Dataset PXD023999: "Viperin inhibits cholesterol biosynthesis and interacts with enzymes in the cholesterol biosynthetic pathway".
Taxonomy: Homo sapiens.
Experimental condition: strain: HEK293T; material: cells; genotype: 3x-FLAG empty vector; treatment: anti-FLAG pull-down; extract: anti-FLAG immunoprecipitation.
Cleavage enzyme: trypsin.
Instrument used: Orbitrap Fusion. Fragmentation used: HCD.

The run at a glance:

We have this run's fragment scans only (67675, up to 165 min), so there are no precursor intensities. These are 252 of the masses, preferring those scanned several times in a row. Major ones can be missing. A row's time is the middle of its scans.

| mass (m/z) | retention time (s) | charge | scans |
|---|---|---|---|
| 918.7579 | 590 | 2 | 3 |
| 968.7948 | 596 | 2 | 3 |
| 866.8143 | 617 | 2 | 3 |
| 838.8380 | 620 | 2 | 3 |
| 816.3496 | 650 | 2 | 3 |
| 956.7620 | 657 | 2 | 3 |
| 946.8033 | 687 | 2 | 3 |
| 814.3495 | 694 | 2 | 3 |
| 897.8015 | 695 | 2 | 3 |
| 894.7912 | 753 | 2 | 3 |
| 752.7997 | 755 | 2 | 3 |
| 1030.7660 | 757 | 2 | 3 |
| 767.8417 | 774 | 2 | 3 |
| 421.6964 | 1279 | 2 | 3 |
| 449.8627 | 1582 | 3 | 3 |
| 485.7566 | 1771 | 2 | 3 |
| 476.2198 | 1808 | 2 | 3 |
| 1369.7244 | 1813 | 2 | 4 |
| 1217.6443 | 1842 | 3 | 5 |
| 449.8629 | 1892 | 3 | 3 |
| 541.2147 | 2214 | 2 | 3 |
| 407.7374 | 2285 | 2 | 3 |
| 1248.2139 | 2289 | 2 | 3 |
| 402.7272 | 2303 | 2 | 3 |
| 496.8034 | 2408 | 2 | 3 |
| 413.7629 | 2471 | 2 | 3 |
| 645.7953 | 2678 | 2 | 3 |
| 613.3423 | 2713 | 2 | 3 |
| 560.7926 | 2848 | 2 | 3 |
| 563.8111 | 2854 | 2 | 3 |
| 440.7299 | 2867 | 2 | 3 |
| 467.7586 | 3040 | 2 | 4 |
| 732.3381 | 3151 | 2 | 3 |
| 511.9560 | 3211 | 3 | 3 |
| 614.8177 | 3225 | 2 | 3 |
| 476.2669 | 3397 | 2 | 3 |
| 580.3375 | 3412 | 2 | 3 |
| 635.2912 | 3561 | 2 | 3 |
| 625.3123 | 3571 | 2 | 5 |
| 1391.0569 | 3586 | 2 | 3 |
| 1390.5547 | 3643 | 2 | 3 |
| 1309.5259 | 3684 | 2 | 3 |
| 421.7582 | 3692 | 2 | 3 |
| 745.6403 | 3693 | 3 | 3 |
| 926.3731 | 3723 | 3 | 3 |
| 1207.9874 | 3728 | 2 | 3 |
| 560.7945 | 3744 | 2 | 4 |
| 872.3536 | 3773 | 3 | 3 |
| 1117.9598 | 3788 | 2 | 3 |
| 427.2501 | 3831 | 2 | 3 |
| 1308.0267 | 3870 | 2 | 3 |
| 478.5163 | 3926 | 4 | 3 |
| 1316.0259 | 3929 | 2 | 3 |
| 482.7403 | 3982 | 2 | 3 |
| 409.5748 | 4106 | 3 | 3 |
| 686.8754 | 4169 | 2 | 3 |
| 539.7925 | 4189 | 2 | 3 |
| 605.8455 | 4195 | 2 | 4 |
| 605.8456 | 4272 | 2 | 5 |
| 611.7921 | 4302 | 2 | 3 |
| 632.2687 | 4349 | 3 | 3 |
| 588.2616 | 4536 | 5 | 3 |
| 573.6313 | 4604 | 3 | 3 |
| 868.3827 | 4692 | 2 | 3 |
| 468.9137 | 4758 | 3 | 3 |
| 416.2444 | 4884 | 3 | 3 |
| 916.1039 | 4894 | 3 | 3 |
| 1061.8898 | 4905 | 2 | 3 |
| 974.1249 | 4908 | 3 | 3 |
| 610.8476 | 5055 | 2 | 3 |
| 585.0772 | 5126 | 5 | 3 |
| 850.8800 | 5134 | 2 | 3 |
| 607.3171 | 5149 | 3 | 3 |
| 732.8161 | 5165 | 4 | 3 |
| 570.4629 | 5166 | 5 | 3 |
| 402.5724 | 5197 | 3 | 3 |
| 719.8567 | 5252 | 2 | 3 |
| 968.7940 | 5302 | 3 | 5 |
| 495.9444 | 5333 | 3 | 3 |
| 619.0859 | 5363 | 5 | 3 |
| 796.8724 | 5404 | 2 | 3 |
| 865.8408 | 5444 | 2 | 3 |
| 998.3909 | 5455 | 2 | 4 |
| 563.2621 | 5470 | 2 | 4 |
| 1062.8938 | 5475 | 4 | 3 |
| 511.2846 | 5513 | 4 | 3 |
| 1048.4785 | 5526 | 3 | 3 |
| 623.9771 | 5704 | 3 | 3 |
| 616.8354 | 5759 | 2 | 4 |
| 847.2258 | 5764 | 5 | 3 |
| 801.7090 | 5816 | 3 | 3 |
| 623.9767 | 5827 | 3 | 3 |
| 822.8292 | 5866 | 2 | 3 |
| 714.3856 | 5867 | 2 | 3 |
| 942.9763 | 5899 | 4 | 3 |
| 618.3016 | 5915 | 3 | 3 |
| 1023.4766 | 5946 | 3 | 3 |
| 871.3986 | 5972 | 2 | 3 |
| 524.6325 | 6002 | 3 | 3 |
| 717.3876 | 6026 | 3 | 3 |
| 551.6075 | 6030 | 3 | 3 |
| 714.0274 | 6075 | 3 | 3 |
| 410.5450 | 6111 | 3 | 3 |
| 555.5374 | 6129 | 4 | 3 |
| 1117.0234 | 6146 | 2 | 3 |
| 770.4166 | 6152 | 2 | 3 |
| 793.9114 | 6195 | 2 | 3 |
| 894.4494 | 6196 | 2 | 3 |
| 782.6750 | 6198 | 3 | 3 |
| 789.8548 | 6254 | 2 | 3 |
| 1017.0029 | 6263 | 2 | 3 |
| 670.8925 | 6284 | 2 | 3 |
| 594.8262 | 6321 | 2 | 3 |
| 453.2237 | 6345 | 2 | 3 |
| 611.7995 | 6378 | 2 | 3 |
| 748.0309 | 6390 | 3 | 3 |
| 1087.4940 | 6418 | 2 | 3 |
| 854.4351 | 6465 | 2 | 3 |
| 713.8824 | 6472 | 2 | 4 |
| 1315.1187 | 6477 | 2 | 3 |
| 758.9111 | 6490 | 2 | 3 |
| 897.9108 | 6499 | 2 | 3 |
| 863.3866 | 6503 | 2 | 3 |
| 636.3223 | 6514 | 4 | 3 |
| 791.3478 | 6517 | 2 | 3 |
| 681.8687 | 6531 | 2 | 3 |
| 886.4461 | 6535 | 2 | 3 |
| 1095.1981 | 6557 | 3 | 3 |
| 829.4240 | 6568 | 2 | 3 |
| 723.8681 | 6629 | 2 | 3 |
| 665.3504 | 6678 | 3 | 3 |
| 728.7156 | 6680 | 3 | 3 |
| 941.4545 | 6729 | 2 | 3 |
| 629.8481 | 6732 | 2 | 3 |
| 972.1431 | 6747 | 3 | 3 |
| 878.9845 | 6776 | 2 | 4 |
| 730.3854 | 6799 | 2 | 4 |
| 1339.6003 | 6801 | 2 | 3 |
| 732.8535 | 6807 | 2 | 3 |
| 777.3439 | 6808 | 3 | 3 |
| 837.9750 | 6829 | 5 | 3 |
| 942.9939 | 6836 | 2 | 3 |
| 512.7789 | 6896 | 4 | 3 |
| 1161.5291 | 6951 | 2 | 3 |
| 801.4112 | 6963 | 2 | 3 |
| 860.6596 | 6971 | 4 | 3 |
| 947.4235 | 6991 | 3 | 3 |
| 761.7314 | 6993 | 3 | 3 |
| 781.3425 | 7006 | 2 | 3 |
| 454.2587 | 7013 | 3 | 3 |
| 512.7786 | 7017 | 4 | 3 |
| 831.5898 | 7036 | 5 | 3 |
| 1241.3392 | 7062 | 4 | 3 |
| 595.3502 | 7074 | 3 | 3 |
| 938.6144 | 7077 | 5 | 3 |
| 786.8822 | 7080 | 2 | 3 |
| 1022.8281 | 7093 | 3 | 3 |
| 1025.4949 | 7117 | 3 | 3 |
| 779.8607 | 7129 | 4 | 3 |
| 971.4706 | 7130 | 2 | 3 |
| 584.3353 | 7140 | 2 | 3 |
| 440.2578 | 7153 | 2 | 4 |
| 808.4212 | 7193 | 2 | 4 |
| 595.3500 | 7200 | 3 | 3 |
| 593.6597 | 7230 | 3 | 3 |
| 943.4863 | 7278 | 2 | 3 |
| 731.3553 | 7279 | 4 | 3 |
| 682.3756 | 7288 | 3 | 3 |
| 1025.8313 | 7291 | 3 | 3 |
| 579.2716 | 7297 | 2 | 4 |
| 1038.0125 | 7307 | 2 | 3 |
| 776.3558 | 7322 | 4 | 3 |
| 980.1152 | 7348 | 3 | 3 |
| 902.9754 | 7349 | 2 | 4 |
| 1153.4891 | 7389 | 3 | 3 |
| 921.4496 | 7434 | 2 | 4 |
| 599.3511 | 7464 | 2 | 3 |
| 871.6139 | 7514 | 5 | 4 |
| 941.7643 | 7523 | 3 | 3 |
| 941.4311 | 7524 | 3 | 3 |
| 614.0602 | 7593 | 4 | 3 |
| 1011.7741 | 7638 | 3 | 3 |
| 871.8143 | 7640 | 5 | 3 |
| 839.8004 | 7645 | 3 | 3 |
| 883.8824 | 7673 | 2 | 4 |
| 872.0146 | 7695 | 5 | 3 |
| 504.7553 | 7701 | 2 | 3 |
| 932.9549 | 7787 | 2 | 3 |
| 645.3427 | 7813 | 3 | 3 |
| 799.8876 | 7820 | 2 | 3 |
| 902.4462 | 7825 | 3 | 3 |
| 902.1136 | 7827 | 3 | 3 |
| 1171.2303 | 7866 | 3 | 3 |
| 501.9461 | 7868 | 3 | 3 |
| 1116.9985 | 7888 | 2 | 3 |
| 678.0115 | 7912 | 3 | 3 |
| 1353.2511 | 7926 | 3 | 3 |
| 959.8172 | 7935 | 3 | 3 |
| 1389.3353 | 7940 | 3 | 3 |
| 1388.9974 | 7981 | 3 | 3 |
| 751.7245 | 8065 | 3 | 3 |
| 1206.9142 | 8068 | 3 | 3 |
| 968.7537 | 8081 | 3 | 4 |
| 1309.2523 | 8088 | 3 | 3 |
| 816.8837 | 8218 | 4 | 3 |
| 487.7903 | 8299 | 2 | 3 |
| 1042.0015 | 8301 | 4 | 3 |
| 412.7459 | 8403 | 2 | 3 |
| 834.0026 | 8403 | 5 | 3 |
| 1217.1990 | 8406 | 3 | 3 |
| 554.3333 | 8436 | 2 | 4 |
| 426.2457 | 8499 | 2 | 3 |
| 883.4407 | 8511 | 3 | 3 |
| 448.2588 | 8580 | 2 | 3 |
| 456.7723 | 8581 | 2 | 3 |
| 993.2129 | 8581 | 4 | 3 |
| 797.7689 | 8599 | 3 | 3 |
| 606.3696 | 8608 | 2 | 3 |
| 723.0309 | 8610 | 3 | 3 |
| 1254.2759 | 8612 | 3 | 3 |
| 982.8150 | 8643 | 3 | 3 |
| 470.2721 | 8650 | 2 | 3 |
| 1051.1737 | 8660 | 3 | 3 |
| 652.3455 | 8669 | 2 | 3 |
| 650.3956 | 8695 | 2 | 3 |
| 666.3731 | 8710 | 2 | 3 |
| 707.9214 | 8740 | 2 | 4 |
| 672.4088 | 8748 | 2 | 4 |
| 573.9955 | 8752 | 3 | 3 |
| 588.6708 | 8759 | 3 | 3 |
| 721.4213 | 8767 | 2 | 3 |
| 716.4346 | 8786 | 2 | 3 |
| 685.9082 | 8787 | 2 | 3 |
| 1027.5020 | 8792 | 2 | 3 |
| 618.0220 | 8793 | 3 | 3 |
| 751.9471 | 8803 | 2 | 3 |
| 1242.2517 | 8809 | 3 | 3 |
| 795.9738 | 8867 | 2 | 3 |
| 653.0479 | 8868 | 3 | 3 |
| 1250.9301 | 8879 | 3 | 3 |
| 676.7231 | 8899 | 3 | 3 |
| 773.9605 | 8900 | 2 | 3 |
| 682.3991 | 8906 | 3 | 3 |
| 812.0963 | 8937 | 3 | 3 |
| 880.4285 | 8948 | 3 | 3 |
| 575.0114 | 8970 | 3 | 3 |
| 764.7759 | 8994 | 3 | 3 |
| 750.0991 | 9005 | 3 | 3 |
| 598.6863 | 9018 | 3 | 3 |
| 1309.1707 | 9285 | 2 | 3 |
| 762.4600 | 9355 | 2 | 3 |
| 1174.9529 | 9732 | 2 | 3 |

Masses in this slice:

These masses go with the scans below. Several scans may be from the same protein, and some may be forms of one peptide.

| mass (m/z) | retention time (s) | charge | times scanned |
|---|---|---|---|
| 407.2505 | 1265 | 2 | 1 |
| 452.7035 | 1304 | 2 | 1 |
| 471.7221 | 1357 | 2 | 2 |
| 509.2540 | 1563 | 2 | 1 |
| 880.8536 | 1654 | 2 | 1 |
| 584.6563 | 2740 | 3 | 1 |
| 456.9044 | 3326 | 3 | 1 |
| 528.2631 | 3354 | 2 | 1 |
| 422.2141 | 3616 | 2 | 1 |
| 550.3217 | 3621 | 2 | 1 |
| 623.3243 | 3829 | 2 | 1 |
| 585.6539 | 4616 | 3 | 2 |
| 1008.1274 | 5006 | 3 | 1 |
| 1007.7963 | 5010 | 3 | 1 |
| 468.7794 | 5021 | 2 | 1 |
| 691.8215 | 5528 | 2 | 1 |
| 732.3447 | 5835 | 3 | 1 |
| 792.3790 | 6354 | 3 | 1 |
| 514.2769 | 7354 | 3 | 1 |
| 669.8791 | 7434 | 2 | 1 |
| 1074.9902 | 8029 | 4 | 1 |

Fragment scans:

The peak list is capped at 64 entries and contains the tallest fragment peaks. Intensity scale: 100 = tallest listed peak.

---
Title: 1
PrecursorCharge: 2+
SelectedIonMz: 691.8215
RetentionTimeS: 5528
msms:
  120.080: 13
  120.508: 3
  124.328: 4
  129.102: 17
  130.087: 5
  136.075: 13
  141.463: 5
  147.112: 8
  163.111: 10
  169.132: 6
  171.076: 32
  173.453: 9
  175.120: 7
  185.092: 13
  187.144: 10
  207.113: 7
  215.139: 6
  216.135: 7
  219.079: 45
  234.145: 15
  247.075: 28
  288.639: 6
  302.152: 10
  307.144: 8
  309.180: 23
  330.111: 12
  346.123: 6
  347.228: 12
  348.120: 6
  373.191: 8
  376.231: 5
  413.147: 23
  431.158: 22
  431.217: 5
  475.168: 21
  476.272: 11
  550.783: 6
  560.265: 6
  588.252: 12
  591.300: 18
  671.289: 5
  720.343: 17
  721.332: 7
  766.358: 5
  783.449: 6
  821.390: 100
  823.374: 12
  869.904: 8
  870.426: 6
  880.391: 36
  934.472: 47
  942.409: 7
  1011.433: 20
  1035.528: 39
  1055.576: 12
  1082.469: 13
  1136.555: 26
Fragment annotation: 147.112 y1; 234.145 y2; 347.228 y3; 476.272 y4; 591.300 y5; 720.343 y6; 821.390 y7; 934.472 y8; 1035.528 y9; 1136.555 y10; 247.075 b2; 348.120 b3; 129.102 y1-H2O; 130.087 y1-NH3; 216.135 y2-H2O; 560.265 y10-NH3(2+); 330.111 b3-H2O; 431.158 b4-H2O; 219.079 a2; 187.144 int(TI-CO); 215.139 int(TI); 346.123 int(TED); 475.168 int(TEDE)
Possible sequences:
* DMTTITEDEISK, probability 0.99
Protein: Splicing factor Cactin (CACTIN, Q8WUQ7)

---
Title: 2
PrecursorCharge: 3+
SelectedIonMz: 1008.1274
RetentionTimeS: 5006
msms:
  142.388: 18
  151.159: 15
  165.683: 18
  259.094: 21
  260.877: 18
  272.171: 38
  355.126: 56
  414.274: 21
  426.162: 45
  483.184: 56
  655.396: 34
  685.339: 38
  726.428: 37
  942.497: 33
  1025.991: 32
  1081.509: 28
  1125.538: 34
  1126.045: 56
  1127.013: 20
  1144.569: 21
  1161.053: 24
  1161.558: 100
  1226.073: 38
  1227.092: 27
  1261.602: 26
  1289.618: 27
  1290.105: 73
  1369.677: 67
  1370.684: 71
Fragment annotation: 272.171 y2; 655.396 y7; 726.428 y8; 942.497 y10; 1144.569 y12; 1369.677 y14; 685.339 y14(2+); 1025.991 y20(2+); 1126.045 y22(2+); 1161.558 y23(2+); 1226.073 y24(2+); 1261.602 y25(2+); 1290.105 y26(2+); 259.094 b2; 1081.509 y21-H2O(2+); 355.126 b3-H2O; 426.162 b4-H2O; 483.184 b5-H2O; 1370.684 y14 isotope
Possible sequences:
* EENAGAEAAQ(+0.98)SLSHEQPQDSSEAGAAALPR, probability 0.75
* EENAGAEAAQSLSHEQ(+0.98)PQDSSEAGAAALPR, probability 0.10
Positional isomers that this scan does not fully resolve.
Protein: Protein TASOR (TASOR, Q9UK61)

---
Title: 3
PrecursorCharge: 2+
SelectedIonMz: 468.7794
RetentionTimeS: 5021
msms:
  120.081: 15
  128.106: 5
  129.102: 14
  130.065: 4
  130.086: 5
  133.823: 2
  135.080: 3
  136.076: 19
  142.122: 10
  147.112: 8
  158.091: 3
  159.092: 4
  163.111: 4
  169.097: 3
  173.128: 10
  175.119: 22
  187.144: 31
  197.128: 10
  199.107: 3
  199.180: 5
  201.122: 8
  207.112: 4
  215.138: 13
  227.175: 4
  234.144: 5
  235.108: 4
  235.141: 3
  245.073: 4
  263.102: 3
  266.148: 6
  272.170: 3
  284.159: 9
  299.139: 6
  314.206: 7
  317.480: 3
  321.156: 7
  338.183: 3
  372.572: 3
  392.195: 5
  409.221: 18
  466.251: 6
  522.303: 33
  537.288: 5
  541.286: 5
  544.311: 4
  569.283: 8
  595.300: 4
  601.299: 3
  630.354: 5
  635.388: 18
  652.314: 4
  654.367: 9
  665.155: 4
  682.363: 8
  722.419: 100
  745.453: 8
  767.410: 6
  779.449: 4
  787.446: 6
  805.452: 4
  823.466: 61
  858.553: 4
Fragment annotation: 175.119 y1; 338.183 y2; 409.221 y3; 522.303 y4; 635.388 y5; 722.419 y6; 823.466 y7; 215.138 b2; 158.091 y1-NH3; 321.156 y2-NH3; 392.195 y3-NH3; 805.452 y7-H2O; 197.128 b2-H2O; 284.159 b3-H2O; 187.144 a2; 173.128 int(SL-CO); 199.180 int(LL-CO); 201.122 int(SL); 207.112 int(AY-CO); 227.175 int(LL); 235.108 int(AY); 314.206 int(SLL); 136.076 immonium Y
Possible sequences:
* ITSLLAYR, probability 0.99
Protein: Protein TASOR (TASOR, Q9UK61)

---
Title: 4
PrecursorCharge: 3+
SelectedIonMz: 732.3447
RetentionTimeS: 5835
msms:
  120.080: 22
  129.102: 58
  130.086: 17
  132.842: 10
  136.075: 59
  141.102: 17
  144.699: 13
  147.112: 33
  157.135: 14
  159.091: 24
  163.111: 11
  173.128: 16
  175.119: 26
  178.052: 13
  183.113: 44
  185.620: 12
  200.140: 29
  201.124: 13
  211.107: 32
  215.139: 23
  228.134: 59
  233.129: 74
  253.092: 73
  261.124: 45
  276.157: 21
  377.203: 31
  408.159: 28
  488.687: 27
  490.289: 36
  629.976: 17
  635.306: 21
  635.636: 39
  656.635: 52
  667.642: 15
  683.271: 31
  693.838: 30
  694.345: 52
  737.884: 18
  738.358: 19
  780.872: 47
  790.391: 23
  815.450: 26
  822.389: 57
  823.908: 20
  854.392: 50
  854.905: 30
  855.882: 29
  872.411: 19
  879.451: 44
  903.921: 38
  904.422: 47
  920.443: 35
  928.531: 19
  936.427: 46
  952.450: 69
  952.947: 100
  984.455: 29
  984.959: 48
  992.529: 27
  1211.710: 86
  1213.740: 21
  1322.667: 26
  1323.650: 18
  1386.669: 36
Fragment annotation: 147.112 y1; 276.157 y2; 377.203 y3; 490.289 y4; 879.451 y7; 992.529 y8; 1386.669 y11; 693.838 y11(2+); 780.872 y13(2+); 854.392 y14(2+); 984.455 y16(2+); 656.635 y16(3+); 228.134 b2; 129.102 y1-H2O; 130.086 y1-NH3; 815.450 y7-CH4SO; 928.531 y8-CH4SO; 1322.667 y11-CH4SO; 822.389 y14-CH4SO(2+); 952.450 y16-CH4SO(2+); 211.107 b2-NH3; 200.140 a2; 408.159 int(PYM(+15.99)); 136.075 immonium Y; 952.947 y16-CH4SO(2+) isotope; 984.959 y16(2+) isotope
Possible sequences:
* INPYM(+15.99)SSPC(+57.02)HIEM(+15.99)ILTEK, probability 0.99
Protein: Large ribosomal subunit protein uL22 (RPL17, P18621)

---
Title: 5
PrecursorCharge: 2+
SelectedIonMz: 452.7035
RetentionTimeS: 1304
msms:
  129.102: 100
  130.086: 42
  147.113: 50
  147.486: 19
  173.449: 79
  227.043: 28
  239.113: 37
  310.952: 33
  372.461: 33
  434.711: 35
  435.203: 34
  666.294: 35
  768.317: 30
Fragment annotation: 147.113 y1; 666.294 y6; 239.113 b2; 129.102 y1-H2O; 130.086 y1-NH3
Possible sequences:
* THTDSSEK, probability 0.90
Protein: Golgi resident protein GCP60 (ACBD3, Q9H3P7)

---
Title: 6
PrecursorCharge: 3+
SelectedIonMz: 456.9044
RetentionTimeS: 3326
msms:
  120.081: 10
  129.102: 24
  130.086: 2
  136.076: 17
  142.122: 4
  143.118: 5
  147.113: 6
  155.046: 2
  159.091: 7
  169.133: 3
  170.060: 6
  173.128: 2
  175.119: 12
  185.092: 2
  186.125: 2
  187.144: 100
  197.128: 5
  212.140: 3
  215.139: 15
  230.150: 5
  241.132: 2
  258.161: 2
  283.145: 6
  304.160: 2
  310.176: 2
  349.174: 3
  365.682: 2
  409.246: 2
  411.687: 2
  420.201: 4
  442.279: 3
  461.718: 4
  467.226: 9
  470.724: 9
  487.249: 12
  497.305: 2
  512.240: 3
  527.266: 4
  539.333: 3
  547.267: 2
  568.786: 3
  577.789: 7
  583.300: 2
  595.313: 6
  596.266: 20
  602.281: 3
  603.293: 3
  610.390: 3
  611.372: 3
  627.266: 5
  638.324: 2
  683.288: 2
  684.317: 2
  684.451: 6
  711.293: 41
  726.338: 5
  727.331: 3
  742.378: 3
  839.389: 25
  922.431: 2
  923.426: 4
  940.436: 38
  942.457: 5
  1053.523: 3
Fragment annotation: 175.119 y1; 304.160 y2; 467.226 y3; 596.266 y4; 711.293 y5; 839.389 y6; 420.201 y6(2+); 940.436 y7; 470.724 y7(2+); 1053.523 y8; 527.266 y8(2+); 577.789 y9(2+); 215.139 b2; 411.687 y6-NH3(2+); 922.431 y7-H2O; 461.718 y7-H2O(2+); 568.786 y9-H2O(2+); 197.128 b2-H2O; 187.144 a2; 212.140 int(TK-H2O); 230.150 int(TK); 136.076 immonium Y
Possible sequences:
* TLTLTKDEYER, probability 0.99

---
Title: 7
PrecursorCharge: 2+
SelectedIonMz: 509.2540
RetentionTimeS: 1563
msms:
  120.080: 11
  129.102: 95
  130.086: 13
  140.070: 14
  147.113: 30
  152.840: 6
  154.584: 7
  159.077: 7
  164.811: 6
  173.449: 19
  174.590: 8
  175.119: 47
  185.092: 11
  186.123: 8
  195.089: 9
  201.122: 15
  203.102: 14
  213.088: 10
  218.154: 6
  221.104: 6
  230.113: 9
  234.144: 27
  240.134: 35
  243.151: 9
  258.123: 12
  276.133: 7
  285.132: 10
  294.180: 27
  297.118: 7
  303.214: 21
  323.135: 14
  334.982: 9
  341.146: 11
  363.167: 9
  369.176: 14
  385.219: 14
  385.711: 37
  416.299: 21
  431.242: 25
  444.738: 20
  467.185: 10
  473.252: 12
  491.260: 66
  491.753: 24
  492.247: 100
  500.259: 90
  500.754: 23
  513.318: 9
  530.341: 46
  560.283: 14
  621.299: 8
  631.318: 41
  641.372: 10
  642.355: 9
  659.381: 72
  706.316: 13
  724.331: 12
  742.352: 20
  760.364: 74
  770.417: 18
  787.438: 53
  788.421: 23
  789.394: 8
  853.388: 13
Fragment annotation: 147.113 y1; 294.180 y2; 431.242 y3; 560.283 y4; 631.318 y5; 760.364 y6; 444.738 y7(2+); 724.331 b6; 129.102 y1-H2O; 130.086 y1-NH3; 742.352 y6-H2O; 240.134 b2-H2O; 369.176 b3-H2O; 221.104 b4-NH3(2+); 285.132 b5-H2O(2+); 706.316 b6-H2O; 853.388 b7-H2O; 120.080 immonium F
Possible sequences:
* EKEAEHFK, probability 0.99
Protein: Splicing factor Cactin (CACTIN, Q8WUQ7)

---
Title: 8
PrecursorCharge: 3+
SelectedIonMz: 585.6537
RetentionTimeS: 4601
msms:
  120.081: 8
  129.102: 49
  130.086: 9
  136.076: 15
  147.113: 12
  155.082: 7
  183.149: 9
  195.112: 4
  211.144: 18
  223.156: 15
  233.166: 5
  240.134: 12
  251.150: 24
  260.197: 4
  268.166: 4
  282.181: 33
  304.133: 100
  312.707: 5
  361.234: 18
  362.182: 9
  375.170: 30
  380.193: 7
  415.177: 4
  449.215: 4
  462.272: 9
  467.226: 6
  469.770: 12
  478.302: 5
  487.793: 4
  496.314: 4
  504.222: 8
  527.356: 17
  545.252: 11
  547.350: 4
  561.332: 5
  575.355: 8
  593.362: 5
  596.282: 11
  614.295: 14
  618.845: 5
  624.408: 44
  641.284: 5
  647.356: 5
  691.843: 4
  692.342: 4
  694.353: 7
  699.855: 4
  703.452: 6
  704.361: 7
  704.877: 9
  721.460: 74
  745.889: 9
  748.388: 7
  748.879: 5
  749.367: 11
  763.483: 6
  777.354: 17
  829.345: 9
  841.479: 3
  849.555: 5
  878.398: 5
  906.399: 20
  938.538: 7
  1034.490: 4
Fragment annotation: 147.113 y1; 260.197 y2; 527.356 y5; 624.408 y6; 312.707 y6(2+); 721.460 y7; 361.234 y7(2+); 849.555 y8; 251.150 b2; 380.193 b3; 467.226 b4; 614.295 b5; 777.354 b6; 906.399 b7; 1034.490 b8; 691.843 b12(2+); 748.388 b13(2+); 129.102 y1-H2O; 130.086 y1-NH3; 362.182 b3-H2O; 449.215 b4-H2O; 596.282 b5-H2O; 223.156 a2; 749.367 a6; 155.082 int(PG); 195.112 int(PP); 268.166 int(PGL); 462.272 int(PPPGL); 478.302 int(PPGLI); 575.355 int(PPPGLI); 120.081 immonium F; 136.076 immonium Y; 692.342 b12(2+) isotope
Possible sequences:
* HLESFYEKPPPGLIK, probability 0.99
Protein: Retinitis pigmentosa 9 protein (RP9, Q8TA86)

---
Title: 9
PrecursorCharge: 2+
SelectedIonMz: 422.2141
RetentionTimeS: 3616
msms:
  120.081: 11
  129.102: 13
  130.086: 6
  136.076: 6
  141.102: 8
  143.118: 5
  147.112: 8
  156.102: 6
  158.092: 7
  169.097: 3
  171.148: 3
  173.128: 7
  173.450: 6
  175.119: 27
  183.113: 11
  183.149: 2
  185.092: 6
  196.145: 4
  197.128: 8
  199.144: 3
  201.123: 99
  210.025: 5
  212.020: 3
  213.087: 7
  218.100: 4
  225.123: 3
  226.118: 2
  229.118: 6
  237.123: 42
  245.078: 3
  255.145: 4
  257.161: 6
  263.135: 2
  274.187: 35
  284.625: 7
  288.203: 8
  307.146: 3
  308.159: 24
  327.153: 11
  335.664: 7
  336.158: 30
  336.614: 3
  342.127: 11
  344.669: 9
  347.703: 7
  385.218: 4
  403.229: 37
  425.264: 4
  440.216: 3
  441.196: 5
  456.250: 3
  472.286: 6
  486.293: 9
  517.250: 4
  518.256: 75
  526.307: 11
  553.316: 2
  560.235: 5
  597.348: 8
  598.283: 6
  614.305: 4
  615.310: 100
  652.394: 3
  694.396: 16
Fragment annotation: 175.119 y1; 274.187 y2; 403.229 y3; 518.256 y4; 615.310 y5; 308.159 y5(2+); 229.118 b2; 441.196 b4; 158.092 y1-NH3; 257.161 y2-NH3; 385.218 y3-H2O; 598.283 y5-NH3; 201.123 a2; 185.092 int(PD-CO); 213.087 int(PD); 245.078 int(DE); 342.127 int(PDE)
Possible sequences:
* DLPDEVR, probability 0.99
Protein: Serine/threonine-protein phosphatase 6 regulatory subunit 3 (PPP6R3, Q5H9R7)
Likely interfering peptide: QLESLPATHIR, charge 3, m/z 422.24; its peaks: 288.203 y2; 425.264 y3; 526.307 y4; 597.348 y5; 694.396 y6

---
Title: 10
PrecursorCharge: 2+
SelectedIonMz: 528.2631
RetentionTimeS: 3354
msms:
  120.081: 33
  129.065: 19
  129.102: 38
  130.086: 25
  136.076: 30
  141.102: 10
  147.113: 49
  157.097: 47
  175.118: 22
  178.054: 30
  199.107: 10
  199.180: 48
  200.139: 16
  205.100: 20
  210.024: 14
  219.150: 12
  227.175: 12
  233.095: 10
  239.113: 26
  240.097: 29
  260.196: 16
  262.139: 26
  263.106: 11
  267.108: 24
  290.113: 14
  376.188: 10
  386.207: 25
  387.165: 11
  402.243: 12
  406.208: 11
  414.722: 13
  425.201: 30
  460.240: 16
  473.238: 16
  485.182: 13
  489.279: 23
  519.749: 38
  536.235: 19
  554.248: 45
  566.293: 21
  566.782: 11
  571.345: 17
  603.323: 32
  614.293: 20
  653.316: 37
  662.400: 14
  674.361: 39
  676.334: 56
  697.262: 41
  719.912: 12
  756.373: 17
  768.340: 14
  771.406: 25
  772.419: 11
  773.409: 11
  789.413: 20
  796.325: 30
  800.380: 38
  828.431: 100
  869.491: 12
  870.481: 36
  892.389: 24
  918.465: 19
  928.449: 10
Fragment annotation: 147.113 y1; 260.196 y2; 571.345 y5; 789.413 y7; 918.465 y8; 267.108 b2; 485.182 b4; 697.262 b6; 796.325 b7; 129.102 y1-H2O; 130.086 y1-NH3; 771.406 y7-H2O; 386.207 y7-H2O(2+); 239.113 a2; 519.749 p-NH3(2+)
Possible sequences:
* HESMPDVLK, probability 0.99
Protein: Protein TASOR (TASOR, Q9UK61)
Likely interfering peptide: QQFVEYDK, charge 2, m/z 528.75; its peaks: 262.139 y2; 425.201 y3; 554.248 y4; 653.316 y5; 800.380 y6

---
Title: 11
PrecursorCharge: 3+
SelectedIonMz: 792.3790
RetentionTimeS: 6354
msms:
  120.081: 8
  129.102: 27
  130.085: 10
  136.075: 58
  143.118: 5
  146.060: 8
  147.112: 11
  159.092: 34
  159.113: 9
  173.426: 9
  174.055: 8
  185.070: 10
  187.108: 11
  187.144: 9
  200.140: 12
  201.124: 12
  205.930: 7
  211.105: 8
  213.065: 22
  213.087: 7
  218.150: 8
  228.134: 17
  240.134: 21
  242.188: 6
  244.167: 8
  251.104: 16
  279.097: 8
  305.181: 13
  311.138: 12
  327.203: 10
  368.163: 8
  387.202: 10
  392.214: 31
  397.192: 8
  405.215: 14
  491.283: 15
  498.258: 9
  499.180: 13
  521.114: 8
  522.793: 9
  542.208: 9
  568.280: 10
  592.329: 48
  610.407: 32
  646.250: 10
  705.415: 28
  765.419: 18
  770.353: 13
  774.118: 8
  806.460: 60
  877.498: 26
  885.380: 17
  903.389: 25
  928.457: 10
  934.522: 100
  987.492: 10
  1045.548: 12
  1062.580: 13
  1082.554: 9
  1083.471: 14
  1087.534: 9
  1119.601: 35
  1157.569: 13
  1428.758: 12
Fragment annotation: no ion series assigned
Possible sequences: no confident match

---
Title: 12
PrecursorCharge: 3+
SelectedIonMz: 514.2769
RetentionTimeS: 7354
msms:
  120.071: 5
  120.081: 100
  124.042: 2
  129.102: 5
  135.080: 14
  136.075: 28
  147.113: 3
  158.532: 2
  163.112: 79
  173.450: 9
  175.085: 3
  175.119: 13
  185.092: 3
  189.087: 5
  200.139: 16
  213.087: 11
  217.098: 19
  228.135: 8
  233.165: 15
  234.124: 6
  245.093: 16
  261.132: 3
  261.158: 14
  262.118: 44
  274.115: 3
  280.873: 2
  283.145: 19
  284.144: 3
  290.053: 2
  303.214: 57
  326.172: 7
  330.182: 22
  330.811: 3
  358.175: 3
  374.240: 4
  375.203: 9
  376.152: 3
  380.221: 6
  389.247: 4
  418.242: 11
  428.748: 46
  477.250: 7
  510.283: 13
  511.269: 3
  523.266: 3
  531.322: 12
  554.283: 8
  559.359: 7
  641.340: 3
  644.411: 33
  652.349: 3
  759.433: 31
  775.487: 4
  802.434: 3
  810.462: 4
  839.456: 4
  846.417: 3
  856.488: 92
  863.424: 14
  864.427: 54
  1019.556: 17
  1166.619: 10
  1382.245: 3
Fragment annotation: 175.119 y1; 303.214 y2; 418.242 y3; 531.322 y4; 644.411 y5; 759.433 y6; 380.221 y6(2+); 856.488 y7; 428.748 y7(2+); 1019.556 y8; 510.283 y8(2+); 1166.619 y9; 262.118 b2; 375.203 b3; 839.456 y7-NH3; 245.093 b2-NH3; 358.175 b3-NH3; 234.124 a2; 185.092 int(PD-CO); 200.139 int(NI-CO); 213.087 int(PD); 228.135 int(NI); 233.165 int(IF-CO); 261.158 int(IF); 326.172 int(PDL); 376.152 int(YPD); 554.283 int(PDLID); 120.081 immonium F; 136.075 immonium Y
Possible sequences:
* FNIFYPDLIDKR, probability 0.99
Protein: Splicing factor Cactin (CACTIN, Q8WUQ7)

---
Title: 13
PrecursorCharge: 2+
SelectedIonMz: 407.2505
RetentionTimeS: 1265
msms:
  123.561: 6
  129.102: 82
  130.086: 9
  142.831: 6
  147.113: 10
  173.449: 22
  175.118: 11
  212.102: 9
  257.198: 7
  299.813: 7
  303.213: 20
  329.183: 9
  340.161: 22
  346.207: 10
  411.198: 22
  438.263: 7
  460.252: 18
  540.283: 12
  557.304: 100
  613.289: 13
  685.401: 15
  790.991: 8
Fragment annotation: 147.113 y1; 346.207 y3; 460.252 y4; 557.304 y5; 685.401 y6; 257.198 b2; 129.102 y1-H2O; 130.086 y1-NH3; 329.183 y3-NH3; 540.283 y5-NH3; 212.102 int(PN); 340.161 int(PNQ); 411.198 int(PNQA)
Possible sequences:
* KKPNQAK, probability 0.99
Protein: ADP-ribosylation factor GTPase-activating protein 3 (ARFGAP3, Q9NP61)

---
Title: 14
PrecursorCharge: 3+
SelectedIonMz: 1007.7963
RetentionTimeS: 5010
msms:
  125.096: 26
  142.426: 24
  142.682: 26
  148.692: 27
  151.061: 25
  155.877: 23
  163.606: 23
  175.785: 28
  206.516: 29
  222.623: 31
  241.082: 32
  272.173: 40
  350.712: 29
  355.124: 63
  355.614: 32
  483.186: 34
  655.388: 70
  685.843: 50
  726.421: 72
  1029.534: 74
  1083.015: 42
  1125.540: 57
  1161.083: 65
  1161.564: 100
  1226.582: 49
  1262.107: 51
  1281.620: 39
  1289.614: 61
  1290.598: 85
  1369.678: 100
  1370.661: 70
Fragment annotation: 272.173 y2; 655.388 y7; 726.421 y8; 1029.534 y11; 1369.678 y14; 1125.540 y22(2+); 1289.614 y26(2+); 241.082 b2-H2O; 355.124 b3-H2O; 483.186 b5-H2O
Possible sequences:
* EENAGAEAAQSLSHEQPQDSSEAGAAALPR, probability 0.60
Protein: Protein TASOR (TASOR, Q9UK61), if the peptide is right

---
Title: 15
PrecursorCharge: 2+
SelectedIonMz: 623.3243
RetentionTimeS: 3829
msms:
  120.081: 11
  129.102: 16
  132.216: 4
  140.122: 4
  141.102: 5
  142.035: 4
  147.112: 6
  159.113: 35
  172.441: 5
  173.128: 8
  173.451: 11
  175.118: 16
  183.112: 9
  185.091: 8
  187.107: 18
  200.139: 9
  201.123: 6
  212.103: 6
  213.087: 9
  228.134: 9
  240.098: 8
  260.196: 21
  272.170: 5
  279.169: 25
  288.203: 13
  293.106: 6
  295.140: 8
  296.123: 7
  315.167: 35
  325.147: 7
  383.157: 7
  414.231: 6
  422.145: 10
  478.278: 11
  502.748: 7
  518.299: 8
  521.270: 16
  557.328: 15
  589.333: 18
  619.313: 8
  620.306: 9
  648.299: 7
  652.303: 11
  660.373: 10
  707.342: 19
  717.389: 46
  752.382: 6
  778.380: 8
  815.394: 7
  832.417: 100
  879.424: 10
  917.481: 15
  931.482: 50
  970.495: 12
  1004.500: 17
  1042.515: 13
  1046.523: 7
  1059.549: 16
Fragment annotation: 175.118 y1; 288.203 y2; 518.299 y4; 589.333 y5; 660.373 y6; 717.389 y7; 832.417 y8; 931.482 y9; 1059.549 y10; 187.107 b2; 315.167 b3; 414.231 b4; 815.394 y8-NH3; 1042.515 y10-NH3; 521.270 y10-H2O(2+); 159.113 a2; 200.139 int(VQ-CO); 228.134 int(VQ)
Possible sequences:
* SVQVN(+0.98)GAATELR, probability 0.99
Protein: La-related protein 4B (LARP4B, Q92615)

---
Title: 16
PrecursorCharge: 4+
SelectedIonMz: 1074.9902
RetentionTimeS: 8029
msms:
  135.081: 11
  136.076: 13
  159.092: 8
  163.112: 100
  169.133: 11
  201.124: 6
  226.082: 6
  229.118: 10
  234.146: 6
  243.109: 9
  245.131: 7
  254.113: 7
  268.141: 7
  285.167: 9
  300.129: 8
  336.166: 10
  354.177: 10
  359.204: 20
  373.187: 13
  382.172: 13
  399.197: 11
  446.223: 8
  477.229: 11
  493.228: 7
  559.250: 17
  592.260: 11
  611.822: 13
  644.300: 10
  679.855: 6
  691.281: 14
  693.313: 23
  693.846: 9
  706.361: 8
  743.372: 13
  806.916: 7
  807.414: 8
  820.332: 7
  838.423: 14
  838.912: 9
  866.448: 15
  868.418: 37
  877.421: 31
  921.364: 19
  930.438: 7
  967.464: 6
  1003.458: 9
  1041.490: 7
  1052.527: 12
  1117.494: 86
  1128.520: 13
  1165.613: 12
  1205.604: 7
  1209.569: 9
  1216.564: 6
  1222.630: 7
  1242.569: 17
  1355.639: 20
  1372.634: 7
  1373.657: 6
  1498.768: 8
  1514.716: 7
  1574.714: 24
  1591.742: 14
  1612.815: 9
Fragment annotation: 359.204 y3; 691.281 y6; 820.332 y7; 921.364 y8; 1117.494 y10; 559.250 y10(2+); 1216.564 y11; 930.438 y17(2+); 229.118 b2; 493.228 b4; 201.124 a2; 373.187 int(PFQ); 644.300 int(PSSPFQ); 136.076 immonium Y
Possible sequences:
* VEYTPYEEGLHSVDVTYDGSPVPSSPFQVPVTEGC(+57.02)DPSR, probability 0.60
Protein: Filamin-A (FLNA, P21333), if the peptide is right

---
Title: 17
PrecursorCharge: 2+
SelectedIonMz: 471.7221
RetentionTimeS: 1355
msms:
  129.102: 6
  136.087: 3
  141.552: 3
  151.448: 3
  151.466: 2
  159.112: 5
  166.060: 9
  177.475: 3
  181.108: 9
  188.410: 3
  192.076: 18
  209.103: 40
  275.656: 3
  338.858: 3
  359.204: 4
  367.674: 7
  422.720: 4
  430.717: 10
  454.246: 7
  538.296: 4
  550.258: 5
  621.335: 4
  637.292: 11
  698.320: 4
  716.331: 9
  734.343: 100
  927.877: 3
Fragment annotation: 550.258 y6; 637.292 y7; 734.343 y8; 367.674 y8(2+); 209.103 b2; 716.331 y8-H2O; 181.108 a2
Possible sequences:
* AHPSSGGSSR, probability 0.90
Protein: Phosphopentomutase (PGM2, Q96G03)

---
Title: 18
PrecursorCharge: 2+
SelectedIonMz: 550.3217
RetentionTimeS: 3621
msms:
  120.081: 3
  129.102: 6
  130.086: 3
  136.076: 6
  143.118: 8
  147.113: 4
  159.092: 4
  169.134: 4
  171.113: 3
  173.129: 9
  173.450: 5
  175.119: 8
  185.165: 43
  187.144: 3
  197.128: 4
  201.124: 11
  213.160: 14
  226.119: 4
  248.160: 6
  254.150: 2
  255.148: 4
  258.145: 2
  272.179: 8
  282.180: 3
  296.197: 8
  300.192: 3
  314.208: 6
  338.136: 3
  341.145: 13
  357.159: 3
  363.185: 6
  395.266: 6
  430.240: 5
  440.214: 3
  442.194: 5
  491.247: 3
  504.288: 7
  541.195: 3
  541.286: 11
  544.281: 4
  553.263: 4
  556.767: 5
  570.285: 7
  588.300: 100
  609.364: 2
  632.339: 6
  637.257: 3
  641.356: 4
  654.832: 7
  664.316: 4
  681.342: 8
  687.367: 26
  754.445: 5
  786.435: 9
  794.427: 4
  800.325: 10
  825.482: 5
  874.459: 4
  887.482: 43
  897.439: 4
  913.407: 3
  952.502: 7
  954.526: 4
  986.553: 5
Fragment annotation: 147.113 y1; 248.160 y2; 363.185 y3; 491.247 y4; 588.300 y5; 687.367 y6; 786.435 y7; 887.482 y8; 986.553 y9; 213.160 b2; 314.208 b3; 129.102 y1-H2O; 130.086 y1-NH3; 570.285 y5-H2O; 296.197 b3-H2O; 395.266 b4-H2O; 185.165 a2; 169.134 int(VP-CO); 173.129 int(VT-CO); 197.128 int(VP); 201.124 int(VT); 226.119 int(PQ); 282.180 int(VTV-H2O); 300.192 int(VTV); 341.145 int(PQD); 440.214 int(VPQD); 442.194 int(PQDT)
Possible sequences:
* IVTVVPQDTK, probability 0.99
Protein: Elongator complex protein 1 (ELP1, O95163)

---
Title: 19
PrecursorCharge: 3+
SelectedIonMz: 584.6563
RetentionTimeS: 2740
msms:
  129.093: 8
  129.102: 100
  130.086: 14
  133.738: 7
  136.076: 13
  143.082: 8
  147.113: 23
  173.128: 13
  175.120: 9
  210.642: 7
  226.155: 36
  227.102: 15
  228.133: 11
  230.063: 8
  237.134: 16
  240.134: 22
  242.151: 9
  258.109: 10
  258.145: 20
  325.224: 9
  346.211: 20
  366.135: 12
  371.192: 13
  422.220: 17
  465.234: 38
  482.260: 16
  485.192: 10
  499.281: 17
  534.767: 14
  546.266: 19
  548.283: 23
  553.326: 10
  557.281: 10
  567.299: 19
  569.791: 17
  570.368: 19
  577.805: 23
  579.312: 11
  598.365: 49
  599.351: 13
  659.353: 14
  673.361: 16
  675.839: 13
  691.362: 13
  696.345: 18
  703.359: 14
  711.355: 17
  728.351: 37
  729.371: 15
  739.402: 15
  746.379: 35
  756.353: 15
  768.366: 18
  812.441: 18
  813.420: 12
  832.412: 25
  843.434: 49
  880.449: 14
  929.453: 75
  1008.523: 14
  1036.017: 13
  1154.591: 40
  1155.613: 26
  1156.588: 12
Fragment annotation: 147.113 y1; 346.211 y3; 703.359 y6; 832.412 y7; 929.453 y8; 465.234 y8(2+); 1154.591 y10; 577.805 y10(2+); 812.441 y14(2+); 258.145 b2; 499.281 b4; 598.365 b5; 739.402 b13(2+); 129.102 y1-H2O; 130.086 y1-NH3; 240.134 b2-H2O; 482.260 b4-NH3; 325.224 int(VPK); 371.192 int(EQI)
Possible sequences:
* KEQIVPKPEEEVAQK, probability 0.99
Protein: Large ribosomal subunit protein uL22 (RPL17, P18621)

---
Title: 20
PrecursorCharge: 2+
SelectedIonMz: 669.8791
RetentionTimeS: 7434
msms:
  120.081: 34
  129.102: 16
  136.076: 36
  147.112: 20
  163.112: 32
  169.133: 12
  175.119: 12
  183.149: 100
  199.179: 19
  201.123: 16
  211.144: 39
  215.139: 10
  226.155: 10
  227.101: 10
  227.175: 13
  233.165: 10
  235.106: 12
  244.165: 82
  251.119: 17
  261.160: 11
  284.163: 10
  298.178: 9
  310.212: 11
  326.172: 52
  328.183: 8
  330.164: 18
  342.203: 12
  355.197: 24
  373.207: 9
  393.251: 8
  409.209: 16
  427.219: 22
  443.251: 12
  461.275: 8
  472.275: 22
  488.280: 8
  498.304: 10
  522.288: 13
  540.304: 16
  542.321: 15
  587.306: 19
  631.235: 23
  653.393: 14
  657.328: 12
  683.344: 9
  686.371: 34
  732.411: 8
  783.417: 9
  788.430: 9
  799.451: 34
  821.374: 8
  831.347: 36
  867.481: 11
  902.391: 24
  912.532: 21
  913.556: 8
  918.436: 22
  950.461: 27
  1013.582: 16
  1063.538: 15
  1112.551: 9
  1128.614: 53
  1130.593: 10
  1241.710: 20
Fragment annotation: 147.112 y1; 244.165 y2; 373.207 y3; 472.275 y4; 587.306 y5; 686.371 y6; 799.451 y7; 912.532 y8; 1013.582 y9; 1128.614 y10; 1241.710 y11; 211.144 b2; 326.172 b3; 427.219 b4; 540.304 b5; 653.393 b6; 867.481 b8; 129.102 y1-H2O; 226.155 y2-H2O; 355.197 y3-H2O; 409.209 b4-H2O; 522.288 b5-H2O; 183.149 a2; 298.178 a3; 199.179 int(LL-CO); 215.139 int(TL); 227.101 int(EP); 227.175 int(LL); 330.164 int(LDT); 443.251 int(LDTL)
Possible sequences:
* PLDTLLVDVEPK, probability 0.99
Protein: Small nuclear ribonucleoprotein Sm D1 (SNRPD1, P62314)

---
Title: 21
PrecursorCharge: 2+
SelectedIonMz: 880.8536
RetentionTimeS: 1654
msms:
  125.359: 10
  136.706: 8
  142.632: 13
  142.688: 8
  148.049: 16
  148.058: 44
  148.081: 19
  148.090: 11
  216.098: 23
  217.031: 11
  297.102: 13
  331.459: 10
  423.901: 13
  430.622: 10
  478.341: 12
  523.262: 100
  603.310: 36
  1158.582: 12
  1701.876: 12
Fragment annotation: no ion series assigned
Possible sequences: unidentified

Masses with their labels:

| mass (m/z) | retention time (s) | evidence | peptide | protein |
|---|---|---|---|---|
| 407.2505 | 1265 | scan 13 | KKPNQAK | ARFGAP3 |
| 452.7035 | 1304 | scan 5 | THTDSSEK | ACBD3 |
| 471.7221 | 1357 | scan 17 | AHPSSGGSSR | PGM2 |
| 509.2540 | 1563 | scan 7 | EKEAEHFK | CACTIN |
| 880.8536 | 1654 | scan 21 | not assigned | - |
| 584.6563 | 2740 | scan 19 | KEQIVPKPEEEVAQK | RPL17 |
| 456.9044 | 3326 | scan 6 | TLTLTKDEYER | - |
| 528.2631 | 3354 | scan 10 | HESMPDVLK | TASOR |
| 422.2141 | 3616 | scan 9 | DLPDEVR | PPP6R3 |
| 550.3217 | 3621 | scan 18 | IVTVVPQDTK | ELP1 |
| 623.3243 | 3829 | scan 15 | SVQVN(+0.98)GAATELR | LARP4B |
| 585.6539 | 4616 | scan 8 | HLESFYEKPPPGLIK | RP9 |
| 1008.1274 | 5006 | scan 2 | EENAGAEAAQ(+0.98)SLSHEQPQDSSEAGAAALPR (site uncertain) | TASOR |
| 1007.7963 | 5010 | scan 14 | EENAGAEAAQSLSHEQPQDSSEAGAAALPR (uncertain) | TASOR, if the peptide is right |
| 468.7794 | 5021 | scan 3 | ITSLLAYR | TASOR |
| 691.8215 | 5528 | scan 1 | DMTTITEDEISK | CACTIN |
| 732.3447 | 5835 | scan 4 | INPYM(+15.99)SSPC(+57.02)HIEM(+15.99)ILTEK | RPL17 |
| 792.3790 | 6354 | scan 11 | not assigned | - |
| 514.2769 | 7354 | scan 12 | FNIFYPDLIDKR | CACTIN |
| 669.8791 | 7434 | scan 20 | PLDTLLVDVEPK | SNRPD1 |
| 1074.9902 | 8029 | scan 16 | VEYTPYEEGLHSVDVTYDGSPVPSSPFQVPVTEGC(+57.02)DPSR (uncertain) | FLNA, if the peptide is right |

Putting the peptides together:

- Scans 1, 7 and 12: 3 peptides of Splicing factor Cactin (CACTIN, Q8WUQ7). These scans cover residues 271-278, 365-376 and 678-689 of its 758 residues.
- Scans 2, 3 and 10: 3 peptides of Protein TASOR (TASOR, Q9UK61). These scans cover residues 58-87, 286-293 and 518-526 of its 1670 residues. Scan 14 may belong here too.
- Scans 4 and 19: 2 peptides of Large ribosomal subunit protein uL22 (RPL17, P18621). These scans cover residues 136-167 of its 184 residues.